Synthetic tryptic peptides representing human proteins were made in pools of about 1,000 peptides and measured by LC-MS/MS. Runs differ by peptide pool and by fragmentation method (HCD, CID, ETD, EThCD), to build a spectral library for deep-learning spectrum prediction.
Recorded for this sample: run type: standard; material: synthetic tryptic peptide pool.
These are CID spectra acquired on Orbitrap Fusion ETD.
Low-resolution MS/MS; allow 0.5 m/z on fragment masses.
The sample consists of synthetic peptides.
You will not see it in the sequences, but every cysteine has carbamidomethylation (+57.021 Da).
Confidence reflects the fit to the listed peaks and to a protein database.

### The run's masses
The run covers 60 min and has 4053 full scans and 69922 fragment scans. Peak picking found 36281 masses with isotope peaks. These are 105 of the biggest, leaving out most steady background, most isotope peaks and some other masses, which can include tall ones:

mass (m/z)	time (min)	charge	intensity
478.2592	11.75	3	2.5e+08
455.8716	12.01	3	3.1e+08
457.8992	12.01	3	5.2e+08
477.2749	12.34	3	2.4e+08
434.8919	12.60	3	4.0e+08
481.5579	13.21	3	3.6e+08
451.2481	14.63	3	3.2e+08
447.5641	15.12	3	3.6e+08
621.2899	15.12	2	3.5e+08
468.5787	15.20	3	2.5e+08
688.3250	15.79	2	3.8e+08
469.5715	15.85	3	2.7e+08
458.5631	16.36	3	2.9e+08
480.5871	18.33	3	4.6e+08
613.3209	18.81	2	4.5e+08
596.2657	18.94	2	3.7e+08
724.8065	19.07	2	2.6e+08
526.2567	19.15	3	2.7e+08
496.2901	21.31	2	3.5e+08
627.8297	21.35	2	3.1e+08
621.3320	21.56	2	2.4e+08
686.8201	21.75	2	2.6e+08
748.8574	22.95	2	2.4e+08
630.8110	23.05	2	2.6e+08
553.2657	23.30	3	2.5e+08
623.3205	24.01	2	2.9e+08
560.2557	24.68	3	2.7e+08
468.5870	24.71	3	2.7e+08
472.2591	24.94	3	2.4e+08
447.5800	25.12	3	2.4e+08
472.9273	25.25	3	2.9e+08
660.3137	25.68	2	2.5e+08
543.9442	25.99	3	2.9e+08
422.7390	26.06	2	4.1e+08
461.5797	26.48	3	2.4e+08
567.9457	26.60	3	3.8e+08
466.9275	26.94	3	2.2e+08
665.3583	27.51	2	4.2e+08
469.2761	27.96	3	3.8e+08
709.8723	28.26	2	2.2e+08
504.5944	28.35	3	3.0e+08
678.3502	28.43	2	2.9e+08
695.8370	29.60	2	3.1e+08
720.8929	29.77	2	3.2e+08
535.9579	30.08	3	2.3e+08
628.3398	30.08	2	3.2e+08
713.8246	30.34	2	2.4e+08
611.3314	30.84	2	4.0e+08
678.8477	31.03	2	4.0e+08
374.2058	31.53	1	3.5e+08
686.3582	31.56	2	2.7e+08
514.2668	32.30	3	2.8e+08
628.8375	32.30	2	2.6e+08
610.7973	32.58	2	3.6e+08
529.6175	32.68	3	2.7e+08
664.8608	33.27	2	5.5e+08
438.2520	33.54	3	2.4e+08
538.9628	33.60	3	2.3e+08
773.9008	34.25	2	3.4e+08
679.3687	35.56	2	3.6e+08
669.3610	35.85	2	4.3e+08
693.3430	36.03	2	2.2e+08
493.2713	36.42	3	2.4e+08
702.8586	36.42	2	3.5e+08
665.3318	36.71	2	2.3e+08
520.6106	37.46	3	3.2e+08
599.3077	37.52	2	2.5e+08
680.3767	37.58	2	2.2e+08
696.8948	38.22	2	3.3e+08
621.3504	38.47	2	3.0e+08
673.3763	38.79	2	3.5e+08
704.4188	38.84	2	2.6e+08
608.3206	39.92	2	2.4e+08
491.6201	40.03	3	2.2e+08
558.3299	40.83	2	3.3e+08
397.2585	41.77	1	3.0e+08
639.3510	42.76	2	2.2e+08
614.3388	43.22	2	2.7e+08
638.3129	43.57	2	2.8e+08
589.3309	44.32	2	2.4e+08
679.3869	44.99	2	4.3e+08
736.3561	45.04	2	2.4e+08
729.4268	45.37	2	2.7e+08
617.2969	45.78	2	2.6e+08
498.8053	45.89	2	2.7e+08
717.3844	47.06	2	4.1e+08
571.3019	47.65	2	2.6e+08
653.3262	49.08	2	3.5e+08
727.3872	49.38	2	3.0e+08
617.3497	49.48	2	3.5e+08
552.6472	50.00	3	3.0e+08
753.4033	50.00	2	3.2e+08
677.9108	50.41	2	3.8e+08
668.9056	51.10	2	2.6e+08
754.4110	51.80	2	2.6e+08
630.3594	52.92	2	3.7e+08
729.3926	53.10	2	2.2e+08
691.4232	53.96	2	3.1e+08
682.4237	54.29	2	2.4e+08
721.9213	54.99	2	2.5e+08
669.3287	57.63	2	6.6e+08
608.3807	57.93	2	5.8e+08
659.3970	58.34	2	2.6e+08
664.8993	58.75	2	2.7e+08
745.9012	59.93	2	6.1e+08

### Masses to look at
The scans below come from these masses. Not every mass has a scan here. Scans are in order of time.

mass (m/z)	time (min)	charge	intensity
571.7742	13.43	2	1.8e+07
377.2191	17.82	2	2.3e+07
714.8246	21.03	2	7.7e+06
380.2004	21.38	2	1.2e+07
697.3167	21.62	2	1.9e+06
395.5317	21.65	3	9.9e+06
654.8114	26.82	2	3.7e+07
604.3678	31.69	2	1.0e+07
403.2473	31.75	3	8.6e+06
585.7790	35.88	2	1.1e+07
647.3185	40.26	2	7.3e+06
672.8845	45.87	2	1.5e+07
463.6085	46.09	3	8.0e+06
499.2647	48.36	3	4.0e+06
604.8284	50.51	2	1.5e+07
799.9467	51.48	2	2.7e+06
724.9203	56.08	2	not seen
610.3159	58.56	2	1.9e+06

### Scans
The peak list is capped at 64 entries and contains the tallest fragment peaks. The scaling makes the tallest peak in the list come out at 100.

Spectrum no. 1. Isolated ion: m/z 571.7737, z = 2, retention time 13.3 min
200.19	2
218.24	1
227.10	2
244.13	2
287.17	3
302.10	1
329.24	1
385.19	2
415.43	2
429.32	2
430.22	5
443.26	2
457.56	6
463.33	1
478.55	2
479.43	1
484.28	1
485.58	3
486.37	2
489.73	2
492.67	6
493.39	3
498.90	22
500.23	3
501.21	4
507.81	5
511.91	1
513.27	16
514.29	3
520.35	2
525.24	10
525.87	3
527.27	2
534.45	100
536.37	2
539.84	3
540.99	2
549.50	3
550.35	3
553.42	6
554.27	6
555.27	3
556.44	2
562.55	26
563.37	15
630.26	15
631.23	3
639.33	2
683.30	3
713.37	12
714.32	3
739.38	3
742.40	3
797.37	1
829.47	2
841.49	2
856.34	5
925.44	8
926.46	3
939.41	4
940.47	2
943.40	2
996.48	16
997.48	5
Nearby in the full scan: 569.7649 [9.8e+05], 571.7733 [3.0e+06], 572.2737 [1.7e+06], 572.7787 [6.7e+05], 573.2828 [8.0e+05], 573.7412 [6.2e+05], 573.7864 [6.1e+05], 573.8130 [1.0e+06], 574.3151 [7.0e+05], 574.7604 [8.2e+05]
Suggested sequence: KASPEPEGEAAG
How sure: 99%
Next best: none found
Fragment matches:
630.26  y7
856.34  y9
943.40  y10
287.17  b3
513.27  b5
739.38  b7
996.48  b10
498.90  b10++
534.45  b11++
525.24  b11-H2O++
562.55  parent-H2O++
514.29  b5 isotope
631.23  y7 isotope
997.48  b10 isotope

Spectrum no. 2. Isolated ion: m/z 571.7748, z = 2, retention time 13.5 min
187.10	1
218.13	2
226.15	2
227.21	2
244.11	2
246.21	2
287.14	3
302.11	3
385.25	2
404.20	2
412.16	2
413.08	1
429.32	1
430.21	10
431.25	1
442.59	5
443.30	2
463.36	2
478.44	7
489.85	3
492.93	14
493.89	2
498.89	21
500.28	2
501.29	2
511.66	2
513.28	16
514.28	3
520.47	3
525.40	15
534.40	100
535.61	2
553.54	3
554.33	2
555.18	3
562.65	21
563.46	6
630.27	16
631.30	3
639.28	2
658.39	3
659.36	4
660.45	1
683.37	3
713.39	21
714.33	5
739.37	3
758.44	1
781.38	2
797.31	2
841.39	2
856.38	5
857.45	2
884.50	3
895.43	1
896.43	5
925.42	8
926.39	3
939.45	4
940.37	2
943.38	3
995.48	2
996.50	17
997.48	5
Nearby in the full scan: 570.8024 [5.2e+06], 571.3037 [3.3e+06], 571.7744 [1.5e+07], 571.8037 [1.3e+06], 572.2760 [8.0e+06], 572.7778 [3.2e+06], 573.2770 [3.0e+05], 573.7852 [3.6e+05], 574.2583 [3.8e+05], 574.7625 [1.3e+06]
The same precursor as scan 1 and at about the same time. Shared peaks include that scan's b5, b7, b10, b10++, b11++, y7, y9 and y10.
Suggested sequence: KASPEPEGEAAG
How sure: 99%
Next best: none found
Fragment matches:
218.13  y3
404.20  y5
630.27  y7
856.38  y9
943.38  y10
287.14  b3
513.28  b5
739.37  b7
996.50  b10
498.89  b10++
534.40  b11++
525.40  b11-H2O++
562.65  parent-H2O++
514.28  b5 isotope
631.30  y7 isotope
857.45  y9 isotope
997.48  b10 isotope

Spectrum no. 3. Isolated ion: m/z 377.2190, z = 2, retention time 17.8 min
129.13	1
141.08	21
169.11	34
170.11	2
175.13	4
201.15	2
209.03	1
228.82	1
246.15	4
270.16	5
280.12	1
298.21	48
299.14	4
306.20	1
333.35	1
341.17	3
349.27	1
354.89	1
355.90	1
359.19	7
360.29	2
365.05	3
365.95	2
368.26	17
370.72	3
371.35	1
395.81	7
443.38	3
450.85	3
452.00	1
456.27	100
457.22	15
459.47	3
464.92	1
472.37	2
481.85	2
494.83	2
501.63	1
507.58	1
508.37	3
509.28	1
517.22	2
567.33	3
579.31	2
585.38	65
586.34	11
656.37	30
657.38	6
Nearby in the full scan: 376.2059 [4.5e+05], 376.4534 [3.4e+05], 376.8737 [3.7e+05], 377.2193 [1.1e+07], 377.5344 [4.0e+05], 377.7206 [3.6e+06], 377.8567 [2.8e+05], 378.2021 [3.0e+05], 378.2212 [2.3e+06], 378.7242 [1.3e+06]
Suggested sequence: PAEPLAR
How sure: 99%
Next best: none found
Fragment matches:
175.13  y1
246.15  y2
359.19  y3
456.27  y4
585.38  y5
656.37  y6
169.11  b2
298.21  b3
508.37  b5
341.17  y3-H2O
567.33  y5-H2O
141.08  a2
270.16  a3
368.26  parent-H2O++
360.29  y3 isotope
457.22  y4 isotope
509.28  b5 isotope
586.34  y5 isotope
657.38  y6 isotope

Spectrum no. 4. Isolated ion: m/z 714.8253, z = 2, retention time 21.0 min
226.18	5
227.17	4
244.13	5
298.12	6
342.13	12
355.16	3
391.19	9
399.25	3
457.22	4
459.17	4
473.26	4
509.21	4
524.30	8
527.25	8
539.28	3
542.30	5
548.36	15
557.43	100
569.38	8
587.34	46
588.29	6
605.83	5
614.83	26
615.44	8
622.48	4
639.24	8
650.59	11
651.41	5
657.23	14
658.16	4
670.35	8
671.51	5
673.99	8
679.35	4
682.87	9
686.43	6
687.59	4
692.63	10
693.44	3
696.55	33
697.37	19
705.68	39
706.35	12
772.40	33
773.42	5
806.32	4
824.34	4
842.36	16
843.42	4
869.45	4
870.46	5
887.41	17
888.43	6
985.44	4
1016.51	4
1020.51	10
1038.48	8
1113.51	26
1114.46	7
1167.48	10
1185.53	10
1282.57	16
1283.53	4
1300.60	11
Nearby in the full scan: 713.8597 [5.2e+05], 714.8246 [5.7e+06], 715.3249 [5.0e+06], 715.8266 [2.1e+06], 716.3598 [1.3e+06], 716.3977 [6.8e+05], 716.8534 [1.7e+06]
Suggested sequence: EADPEDGKPVM(+15.99)D(-18.01)K
How sure: 90%
Next best: none found
Fragment matches:
244.13  y2
391.19  y3
587.34  y5
772.40  y7
887.41  y8
1016.51  y9
1113.51  y10
557.43  y10++
614.83  y11++
650.59  y12++
542.30  b5
657.23  b6
842.36  b8
1038.48  b10
1185.53  b11
1282.57  b12
226.18  y2-H2O
473.26  y4-NH3
569.38  y5-H2O
869.45  y8-H2O
870.46  y8-NH3
548.36  y10-H2O++
605.83  y11-H2O++
298.12  b3-H2O
524.30  b5-H2O
639.24  b6-H2O
824.34  b8-H2O
1020.51  b10-H2O
1167.48  b11-H2O
705.68  parent-H2O++
588.29  y5 isotope
658.16  b6 isotope
773.42  y7 isotope
843.42  b8 isotope
888.43  y8 isotope
1114.46  y10 isotope
1283.53  b12 isotope

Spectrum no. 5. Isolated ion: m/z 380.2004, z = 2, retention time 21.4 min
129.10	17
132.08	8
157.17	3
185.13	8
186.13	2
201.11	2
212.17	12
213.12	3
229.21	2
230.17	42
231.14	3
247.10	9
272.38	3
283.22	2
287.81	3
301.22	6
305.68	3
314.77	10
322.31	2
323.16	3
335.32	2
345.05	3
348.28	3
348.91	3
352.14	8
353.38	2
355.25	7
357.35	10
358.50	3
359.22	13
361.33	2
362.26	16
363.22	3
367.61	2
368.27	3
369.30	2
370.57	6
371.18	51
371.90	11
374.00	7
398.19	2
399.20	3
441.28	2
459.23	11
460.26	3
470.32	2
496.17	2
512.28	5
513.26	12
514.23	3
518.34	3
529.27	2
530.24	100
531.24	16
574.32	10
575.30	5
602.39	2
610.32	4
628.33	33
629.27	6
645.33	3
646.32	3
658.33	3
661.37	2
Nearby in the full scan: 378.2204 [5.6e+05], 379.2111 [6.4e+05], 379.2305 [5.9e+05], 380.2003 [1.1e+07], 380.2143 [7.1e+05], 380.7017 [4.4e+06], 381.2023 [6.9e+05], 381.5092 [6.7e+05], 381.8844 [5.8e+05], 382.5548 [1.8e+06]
Suggested sequence: TKAPDDL
How sure: 99%
Next best: none found
Fragment matches:
132.08  y1
247.10  y2
362.26  y3
459.23  y4
530.24  y5
658.33  y6
230.17  b2
301.22  b3
398.19  b4
513.26  b5
628.33  b6
314.77  b6++
441.28  y4-H2O
512.28  y5-H2O
212.17  b2-H2O
283.22  b3-H2O
610.32  b6-H2O
371.18  parent-H2O++
363.22  y3 isotope
460.26  y4 isotope
514.23  b5 isotope
531.24  y5 isotope
629.27  b6 isotope

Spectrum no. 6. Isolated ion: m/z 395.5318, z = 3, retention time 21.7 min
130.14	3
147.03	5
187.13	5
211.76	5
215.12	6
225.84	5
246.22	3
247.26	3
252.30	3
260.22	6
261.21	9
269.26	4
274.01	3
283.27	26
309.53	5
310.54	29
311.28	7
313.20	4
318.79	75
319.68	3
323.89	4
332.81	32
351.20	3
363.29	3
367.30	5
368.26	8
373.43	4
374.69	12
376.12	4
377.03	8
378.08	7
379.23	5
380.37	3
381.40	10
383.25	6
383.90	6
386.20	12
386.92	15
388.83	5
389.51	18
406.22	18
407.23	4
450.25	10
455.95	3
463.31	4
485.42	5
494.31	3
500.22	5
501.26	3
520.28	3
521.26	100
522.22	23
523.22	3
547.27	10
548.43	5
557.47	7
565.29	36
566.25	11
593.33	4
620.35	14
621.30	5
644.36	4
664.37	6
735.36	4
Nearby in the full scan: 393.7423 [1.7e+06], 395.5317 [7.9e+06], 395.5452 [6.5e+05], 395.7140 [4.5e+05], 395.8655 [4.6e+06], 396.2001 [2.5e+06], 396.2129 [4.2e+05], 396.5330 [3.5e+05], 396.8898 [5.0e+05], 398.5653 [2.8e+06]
Suggested sequence: AGHLADVDCVK
How sure: 99%
Next best: none found
Fragment matches:
147.03  y1
246.22  y2
406.22  y3
521.26  y4
261.21  y4++
620.35  y5
310.54  y5++
735.36  y6
368.26  y6++
450.25  b5
565.29  b6
283.27  b6++
664.37  b7
332.81  b7++
130.14  y1-NH3
547.27  b6-H2O
381.40  b8-H2O++
389.51  parent-H2O+++
407.23  y3 isotope
522.22  y4 isotope
548.43  b6-H2O isotope
566.25  b6 isotope
621.30  y5 isotope

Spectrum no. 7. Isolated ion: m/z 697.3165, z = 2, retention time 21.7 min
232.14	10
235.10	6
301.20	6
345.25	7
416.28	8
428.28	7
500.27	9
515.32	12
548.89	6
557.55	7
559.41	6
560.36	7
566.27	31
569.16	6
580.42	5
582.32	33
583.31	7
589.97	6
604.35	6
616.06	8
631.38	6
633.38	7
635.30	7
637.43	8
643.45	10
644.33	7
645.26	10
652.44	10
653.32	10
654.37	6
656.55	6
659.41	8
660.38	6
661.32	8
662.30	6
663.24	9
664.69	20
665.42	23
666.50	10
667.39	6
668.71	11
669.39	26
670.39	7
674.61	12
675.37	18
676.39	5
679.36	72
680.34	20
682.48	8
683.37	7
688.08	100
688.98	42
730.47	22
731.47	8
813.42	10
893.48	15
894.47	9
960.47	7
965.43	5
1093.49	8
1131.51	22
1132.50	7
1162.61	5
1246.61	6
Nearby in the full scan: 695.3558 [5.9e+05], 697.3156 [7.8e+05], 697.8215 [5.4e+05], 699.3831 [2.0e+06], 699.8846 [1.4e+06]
Suggested sequence: none found

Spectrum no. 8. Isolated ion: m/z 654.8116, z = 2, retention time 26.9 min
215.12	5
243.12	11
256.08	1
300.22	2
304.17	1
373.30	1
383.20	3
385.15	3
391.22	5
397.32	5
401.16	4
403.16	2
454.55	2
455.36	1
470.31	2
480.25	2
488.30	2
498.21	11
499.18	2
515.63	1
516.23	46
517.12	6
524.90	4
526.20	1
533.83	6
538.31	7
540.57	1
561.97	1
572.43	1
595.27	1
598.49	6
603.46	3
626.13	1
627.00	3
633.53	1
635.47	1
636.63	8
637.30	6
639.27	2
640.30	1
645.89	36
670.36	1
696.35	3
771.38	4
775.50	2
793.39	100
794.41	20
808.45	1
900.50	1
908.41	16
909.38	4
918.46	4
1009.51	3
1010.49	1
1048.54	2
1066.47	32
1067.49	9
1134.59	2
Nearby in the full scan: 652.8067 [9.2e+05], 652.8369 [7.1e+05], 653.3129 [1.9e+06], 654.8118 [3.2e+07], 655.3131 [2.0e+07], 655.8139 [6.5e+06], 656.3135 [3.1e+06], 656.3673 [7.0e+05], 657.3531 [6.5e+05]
Suggested sequence: LEGTDPGTFSER
How sure: 99%
Next best: none found
Fragment matches:
304.17  y2
391.22  y3
538.31  y4
639.27  y5
696.35  y6
793.39  y7
397.32  y7++
908.41  y8
1009.51  y9
1066.47  y10
533.83  y10++
598.49  y11++
243.12  b2
401.16  b4
516.23  b5
670.36  b7
771.38  b8
918.46  b9
383.20  b4-H2O
498.21  b5-H2O
215.12  a2
645.89  parent-H2O++
499.18  b5-H2O isotope
517.12  b5 isotope
640.30  y5 isotope
794.41  y7 isotope
909.38  y8 isotope
1010.49  y9 isotope
1067.49  y10 isotope

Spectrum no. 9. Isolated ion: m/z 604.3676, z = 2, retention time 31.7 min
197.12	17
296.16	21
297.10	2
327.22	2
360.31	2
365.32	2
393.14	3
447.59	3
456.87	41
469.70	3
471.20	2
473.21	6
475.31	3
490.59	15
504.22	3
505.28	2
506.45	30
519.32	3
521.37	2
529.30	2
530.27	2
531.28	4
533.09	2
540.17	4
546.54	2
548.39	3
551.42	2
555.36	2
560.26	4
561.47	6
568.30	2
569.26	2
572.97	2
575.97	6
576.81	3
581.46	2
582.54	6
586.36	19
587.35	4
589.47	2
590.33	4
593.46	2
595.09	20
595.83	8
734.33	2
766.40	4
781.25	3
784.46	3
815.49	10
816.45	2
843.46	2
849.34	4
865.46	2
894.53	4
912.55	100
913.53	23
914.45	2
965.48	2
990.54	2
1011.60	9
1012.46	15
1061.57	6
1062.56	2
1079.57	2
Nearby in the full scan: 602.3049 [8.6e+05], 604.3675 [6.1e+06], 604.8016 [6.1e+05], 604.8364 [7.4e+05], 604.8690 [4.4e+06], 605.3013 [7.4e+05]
Suggested sequence: PVVPPKPQFAK
How sure: 99%
Next best: none found
Fragment matches:
590.33  y5
815.49  y7
912.55  y8
456.87  y8++
1011.60  y9
506.45  y9++
197.12  b2
296.16  b3
393.14  b4
990.54  b9
1061.57  b10
475.31  y4-H2O
894.53  y8-H2O
595.09  parent-H2O++
816.45  y7 isotope
913.53  y8 isotope
1062.56  b10 isotope

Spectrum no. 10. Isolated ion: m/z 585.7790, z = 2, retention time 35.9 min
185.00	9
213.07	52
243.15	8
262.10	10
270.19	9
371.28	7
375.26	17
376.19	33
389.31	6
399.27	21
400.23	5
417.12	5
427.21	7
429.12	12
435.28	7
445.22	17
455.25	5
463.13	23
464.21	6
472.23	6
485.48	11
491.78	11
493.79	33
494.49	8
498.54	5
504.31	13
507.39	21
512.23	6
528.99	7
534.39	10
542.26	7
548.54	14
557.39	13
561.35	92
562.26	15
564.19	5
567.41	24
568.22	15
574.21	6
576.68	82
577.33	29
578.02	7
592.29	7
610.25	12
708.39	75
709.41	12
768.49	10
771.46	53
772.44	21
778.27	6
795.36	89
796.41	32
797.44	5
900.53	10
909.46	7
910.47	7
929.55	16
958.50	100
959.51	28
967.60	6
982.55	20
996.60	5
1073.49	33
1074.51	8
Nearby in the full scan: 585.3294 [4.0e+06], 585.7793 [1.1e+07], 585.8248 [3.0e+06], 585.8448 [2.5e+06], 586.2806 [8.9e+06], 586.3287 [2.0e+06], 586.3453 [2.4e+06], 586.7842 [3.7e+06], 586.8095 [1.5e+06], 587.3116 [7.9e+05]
Suggested sequence: PDYSFGELSR
How sure: 99%
Next best: none found
Fragment matches:
262.10  y2
375.26  y3
504.31  y4
561.35  y5
708.39  y6
795.36  y7
958.50  y8
1073.49  y9
213.07  b2
376.19  b3
463.13  b4
610.25  b5
909.46  b8
996.60  b9
445.22  b4-H2O
592.29  b5-H2O
185.00  a2
435.28  a4
576.68  parent-H2O++
464.21  b4 isotope
562.26  y5 isotope
709.41  y6 isotope
959.51  y8 isotope
1074.51  y9 isotope

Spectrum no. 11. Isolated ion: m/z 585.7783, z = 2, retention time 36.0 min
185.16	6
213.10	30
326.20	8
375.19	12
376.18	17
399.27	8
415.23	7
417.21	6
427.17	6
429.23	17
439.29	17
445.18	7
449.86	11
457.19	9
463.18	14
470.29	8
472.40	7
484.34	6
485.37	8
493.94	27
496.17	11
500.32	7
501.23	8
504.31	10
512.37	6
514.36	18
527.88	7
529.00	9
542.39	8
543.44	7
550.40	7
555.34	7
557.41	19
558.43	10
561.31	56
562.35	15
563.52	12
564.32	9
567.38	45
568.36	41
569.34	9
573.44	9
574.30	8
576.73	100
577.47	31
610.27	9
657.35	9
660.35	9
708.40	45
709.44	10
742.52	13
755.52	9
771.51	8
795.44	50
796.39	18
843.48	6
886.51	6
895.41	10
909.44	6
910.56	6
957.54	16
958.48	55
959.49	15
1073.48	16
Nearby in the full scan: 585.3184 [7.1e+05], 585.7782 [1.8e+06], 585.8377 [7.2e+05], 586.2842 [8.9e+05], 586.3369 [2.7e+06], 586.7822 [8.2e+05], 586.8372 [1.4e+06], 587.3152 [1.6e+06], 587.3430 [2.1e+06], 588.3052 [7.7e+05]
The same precursor as scan 10 and at about the same time. Shared peaks include scan 10's b8, y3, y4, y5, y6, y7, y8 and y9.
Suggested sequence: PDYSFGELSR
How sure: 99%
Next best: none found
Fragment matches:
375.19  y3
504.31  y4
561.31  y5
708.40  y6
795.44  y7
958.48  y8
1073.48  y9
213.10  b2
376.18  b3
463.18  b4
610.27  b5
909.44  b8
445.18  b4-H2O
185.16  a2
576.73  parent-H2O++
562.35  y5 isotope
709.44  y6 isotope
959.49  y8 isotope

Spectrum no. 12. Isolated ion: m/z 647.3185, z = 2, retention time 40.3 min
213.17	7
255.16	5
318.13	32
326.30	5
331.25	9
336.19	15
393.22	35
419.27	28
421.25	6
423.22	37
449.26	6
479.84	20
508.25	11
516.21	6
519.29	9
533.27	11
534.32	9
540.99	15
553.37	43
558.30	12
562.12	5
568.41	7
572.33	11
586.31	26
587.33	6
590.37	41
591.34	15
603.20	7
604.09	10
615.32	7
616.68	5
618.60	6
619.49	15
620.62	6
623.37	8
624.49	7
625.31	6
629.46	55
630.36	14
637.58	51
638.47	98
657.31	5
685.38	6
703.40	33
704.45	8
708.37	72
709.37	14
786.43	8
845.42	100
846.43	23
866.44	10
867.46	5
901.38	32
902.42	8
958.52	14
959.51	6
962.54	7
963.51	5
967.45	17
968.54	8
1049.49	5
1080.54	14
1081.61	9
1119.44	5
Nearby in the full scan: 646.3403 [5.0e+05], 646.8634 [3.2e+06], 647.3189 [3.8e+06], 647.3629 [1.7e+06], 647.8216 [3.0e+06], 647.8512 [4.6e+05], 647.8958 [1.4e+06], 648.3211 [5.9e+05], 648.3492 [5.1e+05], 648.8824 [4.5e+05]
Suggested sequence: STFIHAEDFAR
How sure: 99%
Next best: none found
Fragment matches:
393.22  y3
508.25  y4
708.37  y6
845.42  y7
423.22  y7++
958.52  y8
479.84  y8++
553.37  y9++
604.09  y10++
336.19  b3
449.26  b4
586.31  b5
657.31  b6
786.43  b7
901.38  b8
1119.44  b10
318.13  b3-H2O
568.41  b5-H2O
421.25  a4
558.30  a5
638.47  parent-H2O++
587.33  b5 isotope
709.37  y6 isotope
846.43  y7 isotope
902.42  b8 isotope
959.51  y8 isotope

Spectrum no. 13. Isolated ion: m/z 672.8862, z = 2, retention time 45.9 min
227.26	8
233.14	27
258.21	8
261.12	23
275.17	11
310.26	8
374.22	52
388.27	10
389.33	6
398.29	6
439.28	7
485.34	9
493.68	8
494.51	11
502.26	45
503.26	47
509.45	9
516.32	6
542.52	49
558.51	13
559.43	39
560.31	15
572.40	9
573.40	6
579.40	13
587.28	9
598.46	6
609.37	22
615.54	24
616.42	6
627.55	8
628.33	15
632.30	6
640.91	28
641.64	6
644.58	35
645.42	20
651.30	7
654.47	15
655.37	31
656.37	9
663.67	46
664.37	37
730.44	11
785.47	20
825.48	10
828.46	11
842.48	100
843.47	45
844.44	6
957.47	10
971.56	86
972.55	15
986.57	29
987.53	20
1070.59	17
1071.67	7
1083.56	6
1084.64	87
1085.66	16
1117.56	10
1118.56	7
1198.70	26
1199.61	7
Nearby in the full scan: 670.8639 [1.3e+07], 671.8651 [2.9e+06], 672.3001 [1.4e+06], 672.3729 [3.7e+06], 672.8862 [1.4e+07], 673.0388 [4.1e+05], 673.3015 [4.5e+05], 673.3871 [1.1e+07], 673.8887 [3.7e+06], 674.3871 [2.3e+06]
Suggested sequence: no reliable match

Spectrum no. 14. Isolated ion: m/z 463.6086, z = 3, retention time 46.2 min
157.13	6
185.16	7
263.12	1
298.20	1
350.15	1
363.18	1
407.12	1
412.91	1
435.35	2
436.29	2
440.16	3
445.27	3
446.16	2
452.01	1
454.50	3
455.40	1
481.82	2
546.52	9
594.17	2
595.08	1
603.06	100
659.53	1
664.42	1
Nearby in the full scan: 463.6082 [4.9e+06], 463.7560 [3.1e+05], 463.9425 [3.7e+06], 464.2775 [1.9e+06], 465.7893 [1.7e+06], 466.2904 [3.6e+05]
Suggested sequence: ALLD(-18.01)GLALNTHLR
How sure: 30%
Next best: ALLDGLALNT(-18.01)HLR (5%)
Localization is not certain.
Fragment matches, assuming the first:
546.52  y10++
603.06  y11++
440.16  y12+++
185.16  b2

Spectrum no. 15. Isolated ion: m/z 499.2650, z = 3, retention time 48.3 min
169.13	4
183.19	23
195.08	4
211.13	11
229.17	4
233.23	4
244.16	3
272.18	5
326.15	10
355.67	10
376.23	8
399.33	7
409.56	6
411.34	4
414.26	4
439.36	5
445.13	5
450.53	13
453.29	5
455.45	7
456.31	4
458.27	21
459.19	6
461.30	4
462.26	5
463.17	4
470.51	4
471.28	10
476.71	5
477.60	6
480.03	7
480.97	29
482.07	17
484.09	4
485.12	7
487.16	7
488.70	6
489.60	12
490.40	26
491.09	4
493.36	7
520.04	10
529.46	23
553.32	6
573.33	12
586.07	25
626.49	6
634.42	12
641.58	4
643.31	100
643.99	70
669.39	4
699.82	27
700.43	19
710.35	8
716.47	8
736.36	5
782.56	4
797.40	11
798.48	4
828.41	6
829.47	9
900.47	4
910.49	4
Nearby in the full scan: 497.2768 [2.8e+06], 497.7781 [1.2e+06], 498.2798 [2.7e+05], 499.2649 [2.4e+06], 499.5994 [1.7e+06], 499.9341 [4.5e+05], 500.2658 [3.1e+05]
Suggested sequence: PIDIFLSHDWPR
How sure: 99%
Next best: none found
Fragment matches:
272.18  y2
458.27  y3
573.33  y4
710.35  y5
355.67  y5++
797.40  y6
399.33  y6++
910.49  y7
529.46  y8++
586.07  y9++
643.31  y10++
699.82  y11++
211.13  b2
326.15  b3
439.36  b4
462.26  b8++
520.04  b9++
634.42  y10-H2O++
183.19  a2
459.19  y3 isotope
798.48  y6 isotope

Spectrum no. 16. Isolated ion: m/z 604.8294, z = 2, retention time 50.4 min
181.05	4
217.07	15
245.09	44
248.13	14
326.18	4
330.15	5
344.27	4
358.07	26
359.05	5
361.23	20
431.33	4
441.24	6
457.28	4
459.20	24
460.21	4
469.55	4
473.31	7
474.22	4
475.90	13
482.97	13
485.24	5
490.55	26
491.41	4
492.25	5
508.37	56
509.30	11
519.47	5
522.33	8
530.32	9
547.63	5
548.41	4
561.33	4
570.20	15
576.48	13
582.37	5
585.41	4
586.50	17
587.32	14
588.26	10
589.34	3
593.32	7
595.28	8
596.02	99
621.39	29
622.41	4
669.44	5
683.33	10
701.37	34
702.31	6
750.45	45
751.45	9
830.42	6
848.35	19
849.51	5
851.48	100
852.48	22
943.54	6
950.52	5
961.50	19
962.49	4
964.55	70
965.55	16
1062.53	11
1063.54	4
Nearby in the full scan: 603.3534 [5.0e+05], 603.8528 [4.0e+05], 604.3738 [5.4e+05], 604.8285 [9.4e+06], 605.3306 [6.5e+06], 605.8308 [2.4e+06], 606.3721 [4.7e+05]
Suggested sequence: DELTELFITK
How sure: 99%
Next best: none found
Fragment matches:
248.13  y2
361.23  y3
508.37  y4
621.39  y5
750.45  y6
851.48  y7
964.55  y8
482.97  y8++
245.09  b2
358.07  b3
459.20  b4
588.26  b5
701.37  b6
848.35  b7
961.50  b8
1062.53  b9
344.27  y3-NH3
441.24  b4-H2O
570.20  b5-H2O
683.33  b6-H2O
830.42  b7-H2O
943.54  b8-H2O
217.07  a2
330.15  a3
431.33  a4
596.02  parent-H2O++
359.05  b3 isotope
460.21  b4 isotope
509.30  y4 isotope
589.34  b5 isotope
622.41  y5 isotope
702.31  b6 isotope
751.45  y6 isotope
849.51  b7 isotope
852.48  y7 isotope
962.49  b8 isotope
965.55  y8 isotope
1063.54  b9 isotope

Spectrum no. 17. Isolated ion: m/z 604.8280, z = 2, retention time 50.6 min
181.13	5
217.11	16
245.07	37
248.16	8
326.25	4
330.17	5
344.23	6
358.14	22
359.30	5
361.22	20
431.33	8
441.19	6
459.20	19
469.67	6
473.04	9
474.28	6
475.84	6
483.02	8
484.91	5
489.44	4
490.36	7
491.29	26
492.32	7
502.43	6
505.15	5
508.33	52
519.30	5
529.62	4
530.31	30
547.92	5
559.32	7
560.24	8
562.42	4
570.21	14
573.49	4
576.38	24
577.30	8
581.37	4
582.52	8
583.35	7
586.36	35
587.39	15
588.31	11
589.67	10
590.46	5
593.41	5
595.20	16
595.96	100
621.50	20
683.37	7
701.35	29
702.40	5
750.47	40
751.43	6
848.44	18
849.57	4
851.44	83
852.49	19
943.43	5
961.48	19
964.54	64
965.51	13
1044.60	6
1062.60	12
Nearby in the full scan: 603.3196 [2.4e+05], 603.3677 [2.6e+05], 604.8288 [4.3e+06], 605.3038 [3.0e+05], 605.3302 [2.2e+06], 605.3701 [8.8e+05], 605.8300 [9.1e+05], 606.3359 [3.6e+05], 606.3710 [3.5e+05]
The same precursor as scan 16 and at about the same time. The peaks in common include that scan's y2, y3, y4, y5, y6, y7, y8 and y8++.
Suggested sequence: DELTELFITK
How sure: 99%
Next best: none found
Fragment matches:
248.16  y2
361.22  y3
508.33  y4
621.50  y5
750.47  y6
851.44  y7
964.54  y8
483.02  y8++
245.07  b2
358.14  b3
459.20  b4
701.35  b6
848.44  b7
961.48  b8
1062.60  b9
344.23  y3-NH3
490.36  y4-H2O
491.29  y4-NH3
441.19  b4-H2O
570.21  b5-H2O
683.37  b6-H2O
943.43  b8-H2O
1044.60  b9-H2O
217.11  a2
330.17  a3
431.33  a4
560.24  a5
595.96  parent-H2O++
359.30  b3 isotope
492.32  y4-NH3 isotope
702.40  b6 isotope
751.43  y6 isotope
849.57  b7 isotope
852.49  y7 isotope
965.51  y8 isotope

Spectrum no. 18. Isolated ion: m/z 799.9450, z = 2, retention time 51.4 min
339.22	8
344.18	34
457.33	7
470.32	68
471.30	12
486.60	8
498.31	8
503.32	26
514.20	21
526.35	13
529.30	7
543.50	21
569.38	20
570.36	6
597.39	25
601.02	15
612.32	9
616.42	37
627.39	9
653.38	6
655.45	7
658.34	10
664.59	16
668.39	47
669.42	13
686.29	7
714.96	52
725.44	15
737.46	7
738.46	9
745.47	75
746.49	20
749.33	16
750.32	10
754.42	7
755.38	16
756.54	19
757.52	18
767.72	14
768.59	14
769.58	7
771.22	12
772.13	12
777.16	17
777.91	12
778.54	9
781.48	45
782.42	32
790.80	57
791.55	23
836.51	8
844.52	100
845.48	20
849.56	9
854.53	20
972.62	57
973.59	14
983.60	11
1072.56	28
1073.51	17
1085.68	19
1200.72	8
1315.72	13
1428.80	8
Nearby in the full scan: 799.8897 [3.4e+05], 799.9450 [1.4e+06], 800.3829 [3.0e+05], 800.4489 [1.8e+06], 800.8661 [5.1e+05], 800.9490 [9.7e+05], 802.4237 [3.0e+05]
Suggested sequence: (+42.01)-QLDDLKVELSQLR
How sure: 85%
Next best: none found
Fragment matches:
503.32  y4
616.42  y5
745.47  y6
844.52  y7
972.62  y8
1085.68  y9
543.50  y9++
1200.72  y10
601.02  y10++
1315.72  y11
658.34  y11++
1428.80  y12
714.96  y12++
514.20  b4
627.39  b5
755.38  b6
854.53  b7
983.60  b8
737.46  b6-H2O
738.46  b6-NH3
836.51  b7-H2O
790.80  parent-H2O++
746.49  y6 isotope
845.48  y7 isotope
973.59  y8 isotope

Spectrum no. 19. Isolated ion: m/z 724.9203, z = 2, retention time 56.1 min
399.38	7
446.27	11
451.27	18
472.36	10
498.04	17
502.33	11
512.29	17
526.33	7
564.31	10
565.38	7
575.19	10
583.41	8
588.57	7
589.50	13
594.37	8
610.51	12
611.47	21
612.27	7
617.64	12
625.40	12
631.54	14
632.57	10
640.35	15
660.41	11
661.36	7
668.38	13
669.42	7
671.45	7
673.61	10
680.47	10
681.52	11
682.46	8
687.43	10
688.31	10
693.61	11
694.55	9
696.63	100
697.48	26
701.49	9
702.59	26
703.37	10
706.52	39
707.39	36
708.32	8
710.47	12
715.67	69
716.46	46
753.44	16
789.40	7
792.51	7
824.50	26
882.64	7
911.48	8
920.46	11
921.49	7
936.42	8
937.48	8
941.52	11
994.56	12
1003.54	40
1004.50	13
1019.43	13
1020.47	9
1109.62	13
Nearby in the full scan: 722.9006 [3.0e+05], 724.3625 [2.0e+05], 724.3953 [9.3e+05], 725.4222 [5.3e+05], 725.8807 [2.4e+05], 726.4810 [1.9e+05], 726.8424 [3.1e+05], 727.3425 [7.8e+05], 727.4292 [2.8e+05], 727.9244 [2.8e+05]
Suggested sequence: (+42.01)-ALLDGLALNTHLR
How sure: 85%
Next best: none found
Fragment matches:
526.33  y4
640.35  y5
753.44  y6
824.50  y7
994.56  y9
498.04  y9++
1109.62  y10
512.29  b5
625.40  b6
792.51  b8-NH3
668.38  y12++ or a7
715.67  parent-H2O++

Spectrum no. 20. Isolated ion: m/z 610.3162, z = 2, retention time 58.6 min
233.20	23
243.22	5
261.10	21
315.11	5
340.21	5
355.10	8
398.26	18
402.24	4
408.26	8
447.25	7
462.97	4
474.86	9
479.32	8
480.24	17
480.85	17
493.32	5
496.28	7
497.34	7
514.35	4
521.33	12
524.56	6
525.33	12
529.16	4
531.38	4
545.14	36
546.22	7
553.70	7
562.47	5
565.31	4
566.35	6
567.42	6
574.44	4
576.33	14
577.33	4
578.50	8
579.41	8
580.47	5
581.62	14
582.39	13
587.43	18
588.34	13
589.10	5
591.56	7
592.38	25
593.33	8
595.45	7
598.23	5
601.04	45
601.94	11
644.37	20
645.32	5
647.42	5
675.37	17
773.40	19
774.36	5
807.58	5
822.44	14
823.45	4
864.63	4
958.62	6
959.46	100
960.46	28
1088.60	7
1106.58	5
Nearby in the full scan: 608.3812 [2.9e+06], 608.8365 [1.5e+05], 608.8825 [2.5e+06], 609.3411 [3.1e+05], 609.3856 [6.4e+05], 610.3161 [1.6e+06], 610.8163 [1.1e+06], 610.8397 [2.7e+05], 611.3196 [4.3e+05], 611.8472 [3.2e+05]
Suggested sequence: IFWEVFHEL
How sure: 99%
Next best: none found
Fragment matches:
398.26  y3
644.37  y5
773.40  y6
959.46  y7
1106.58  y8
447.25  b3
576.33  b4
675.37  b5
822.44  b6
233.20  a2
647.42  a5
261.10  y2 or b2
480.24  y7++ or b7++
545.14  y4 or b8++
601.04  parent-H2O++
577.33  b4 isotope
645.32  y5 isotope
774.36  y6 isotope
823.45  b6 isotope
960.46  y7 isotope

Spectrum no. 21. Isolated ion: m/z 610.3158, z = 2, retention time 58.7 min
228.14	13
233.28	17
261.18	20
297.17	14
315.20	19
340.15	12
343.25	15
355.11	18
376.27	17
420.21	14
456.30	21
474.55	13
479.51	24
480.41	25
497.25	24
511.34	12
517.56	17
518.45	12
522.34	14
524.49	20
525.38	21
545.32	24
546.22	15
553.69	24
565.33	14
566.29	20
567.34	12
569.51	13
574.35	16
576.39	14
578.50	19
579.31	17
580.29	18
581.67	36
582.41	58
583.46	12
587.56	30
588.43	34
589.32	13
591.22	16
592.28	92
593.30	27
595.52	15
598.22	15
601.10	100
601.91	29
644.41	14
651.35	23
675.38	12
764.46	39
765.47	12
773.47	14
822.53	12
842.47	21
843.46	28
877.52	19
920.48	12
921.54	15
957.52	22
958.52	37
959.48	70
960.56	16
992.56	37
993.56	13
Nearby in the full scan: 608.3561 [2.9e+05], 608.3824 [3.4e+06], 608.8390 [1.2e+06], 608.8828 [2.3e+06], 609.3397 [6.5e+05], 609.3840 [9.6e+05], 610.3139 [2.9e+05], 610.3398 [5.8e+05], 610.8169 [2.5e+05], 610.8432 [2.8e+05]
The same precursor as scan 20 and at about the same time. Recurring here: scan 20's b4, b5, b6, y5, y6 and y7.
Suggested sequence: IFWEVFHEL
How sure: 99%
Next best: none found
Fragment matches:
545.32  y4
644.41  y5
773.47  y6
959.48  y7
576.39  b4
675.38  b5
822.53  b6
261.18  y2 or b2
480.41  y7++ or b7++
601.10  parent-H2O++
960.56  y7 isotope

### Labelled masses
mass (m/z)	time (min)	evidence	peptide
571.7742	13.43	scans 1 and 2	KASPEPEGEAAG
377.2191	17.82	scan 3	PAEPLAR
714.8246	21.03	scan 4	EADPEDGKPVM(+15.99)D(-18.01)K
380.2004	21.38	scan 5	TKAPDDL
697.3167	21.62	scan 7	unknown
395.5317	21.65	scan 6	AGHLADVDCVK
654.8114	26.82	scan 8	LEGTDPGTFSER
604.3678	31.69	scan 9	PVVPPKPQFAK
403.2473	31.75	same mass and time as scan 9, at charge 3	PVVPPKPQFAK
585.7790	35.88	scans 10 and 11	PDYSFGELSR
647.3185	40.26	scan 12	STFIHAEDFAR
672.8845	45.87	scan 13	unknown
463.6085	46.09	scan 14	ALLD(-18.01)GLALNTHLR (only a guess)
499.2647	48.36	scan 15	PIDIFLSHDWPR
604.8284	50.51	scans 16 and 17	DELTELFITK
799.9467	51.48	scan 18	(+42.01)-QLDDLKVELSQLR
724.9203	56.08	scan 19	(+42.01)-ALLDGLALNTHLR
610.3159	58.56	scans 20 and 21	IFWEVFHEL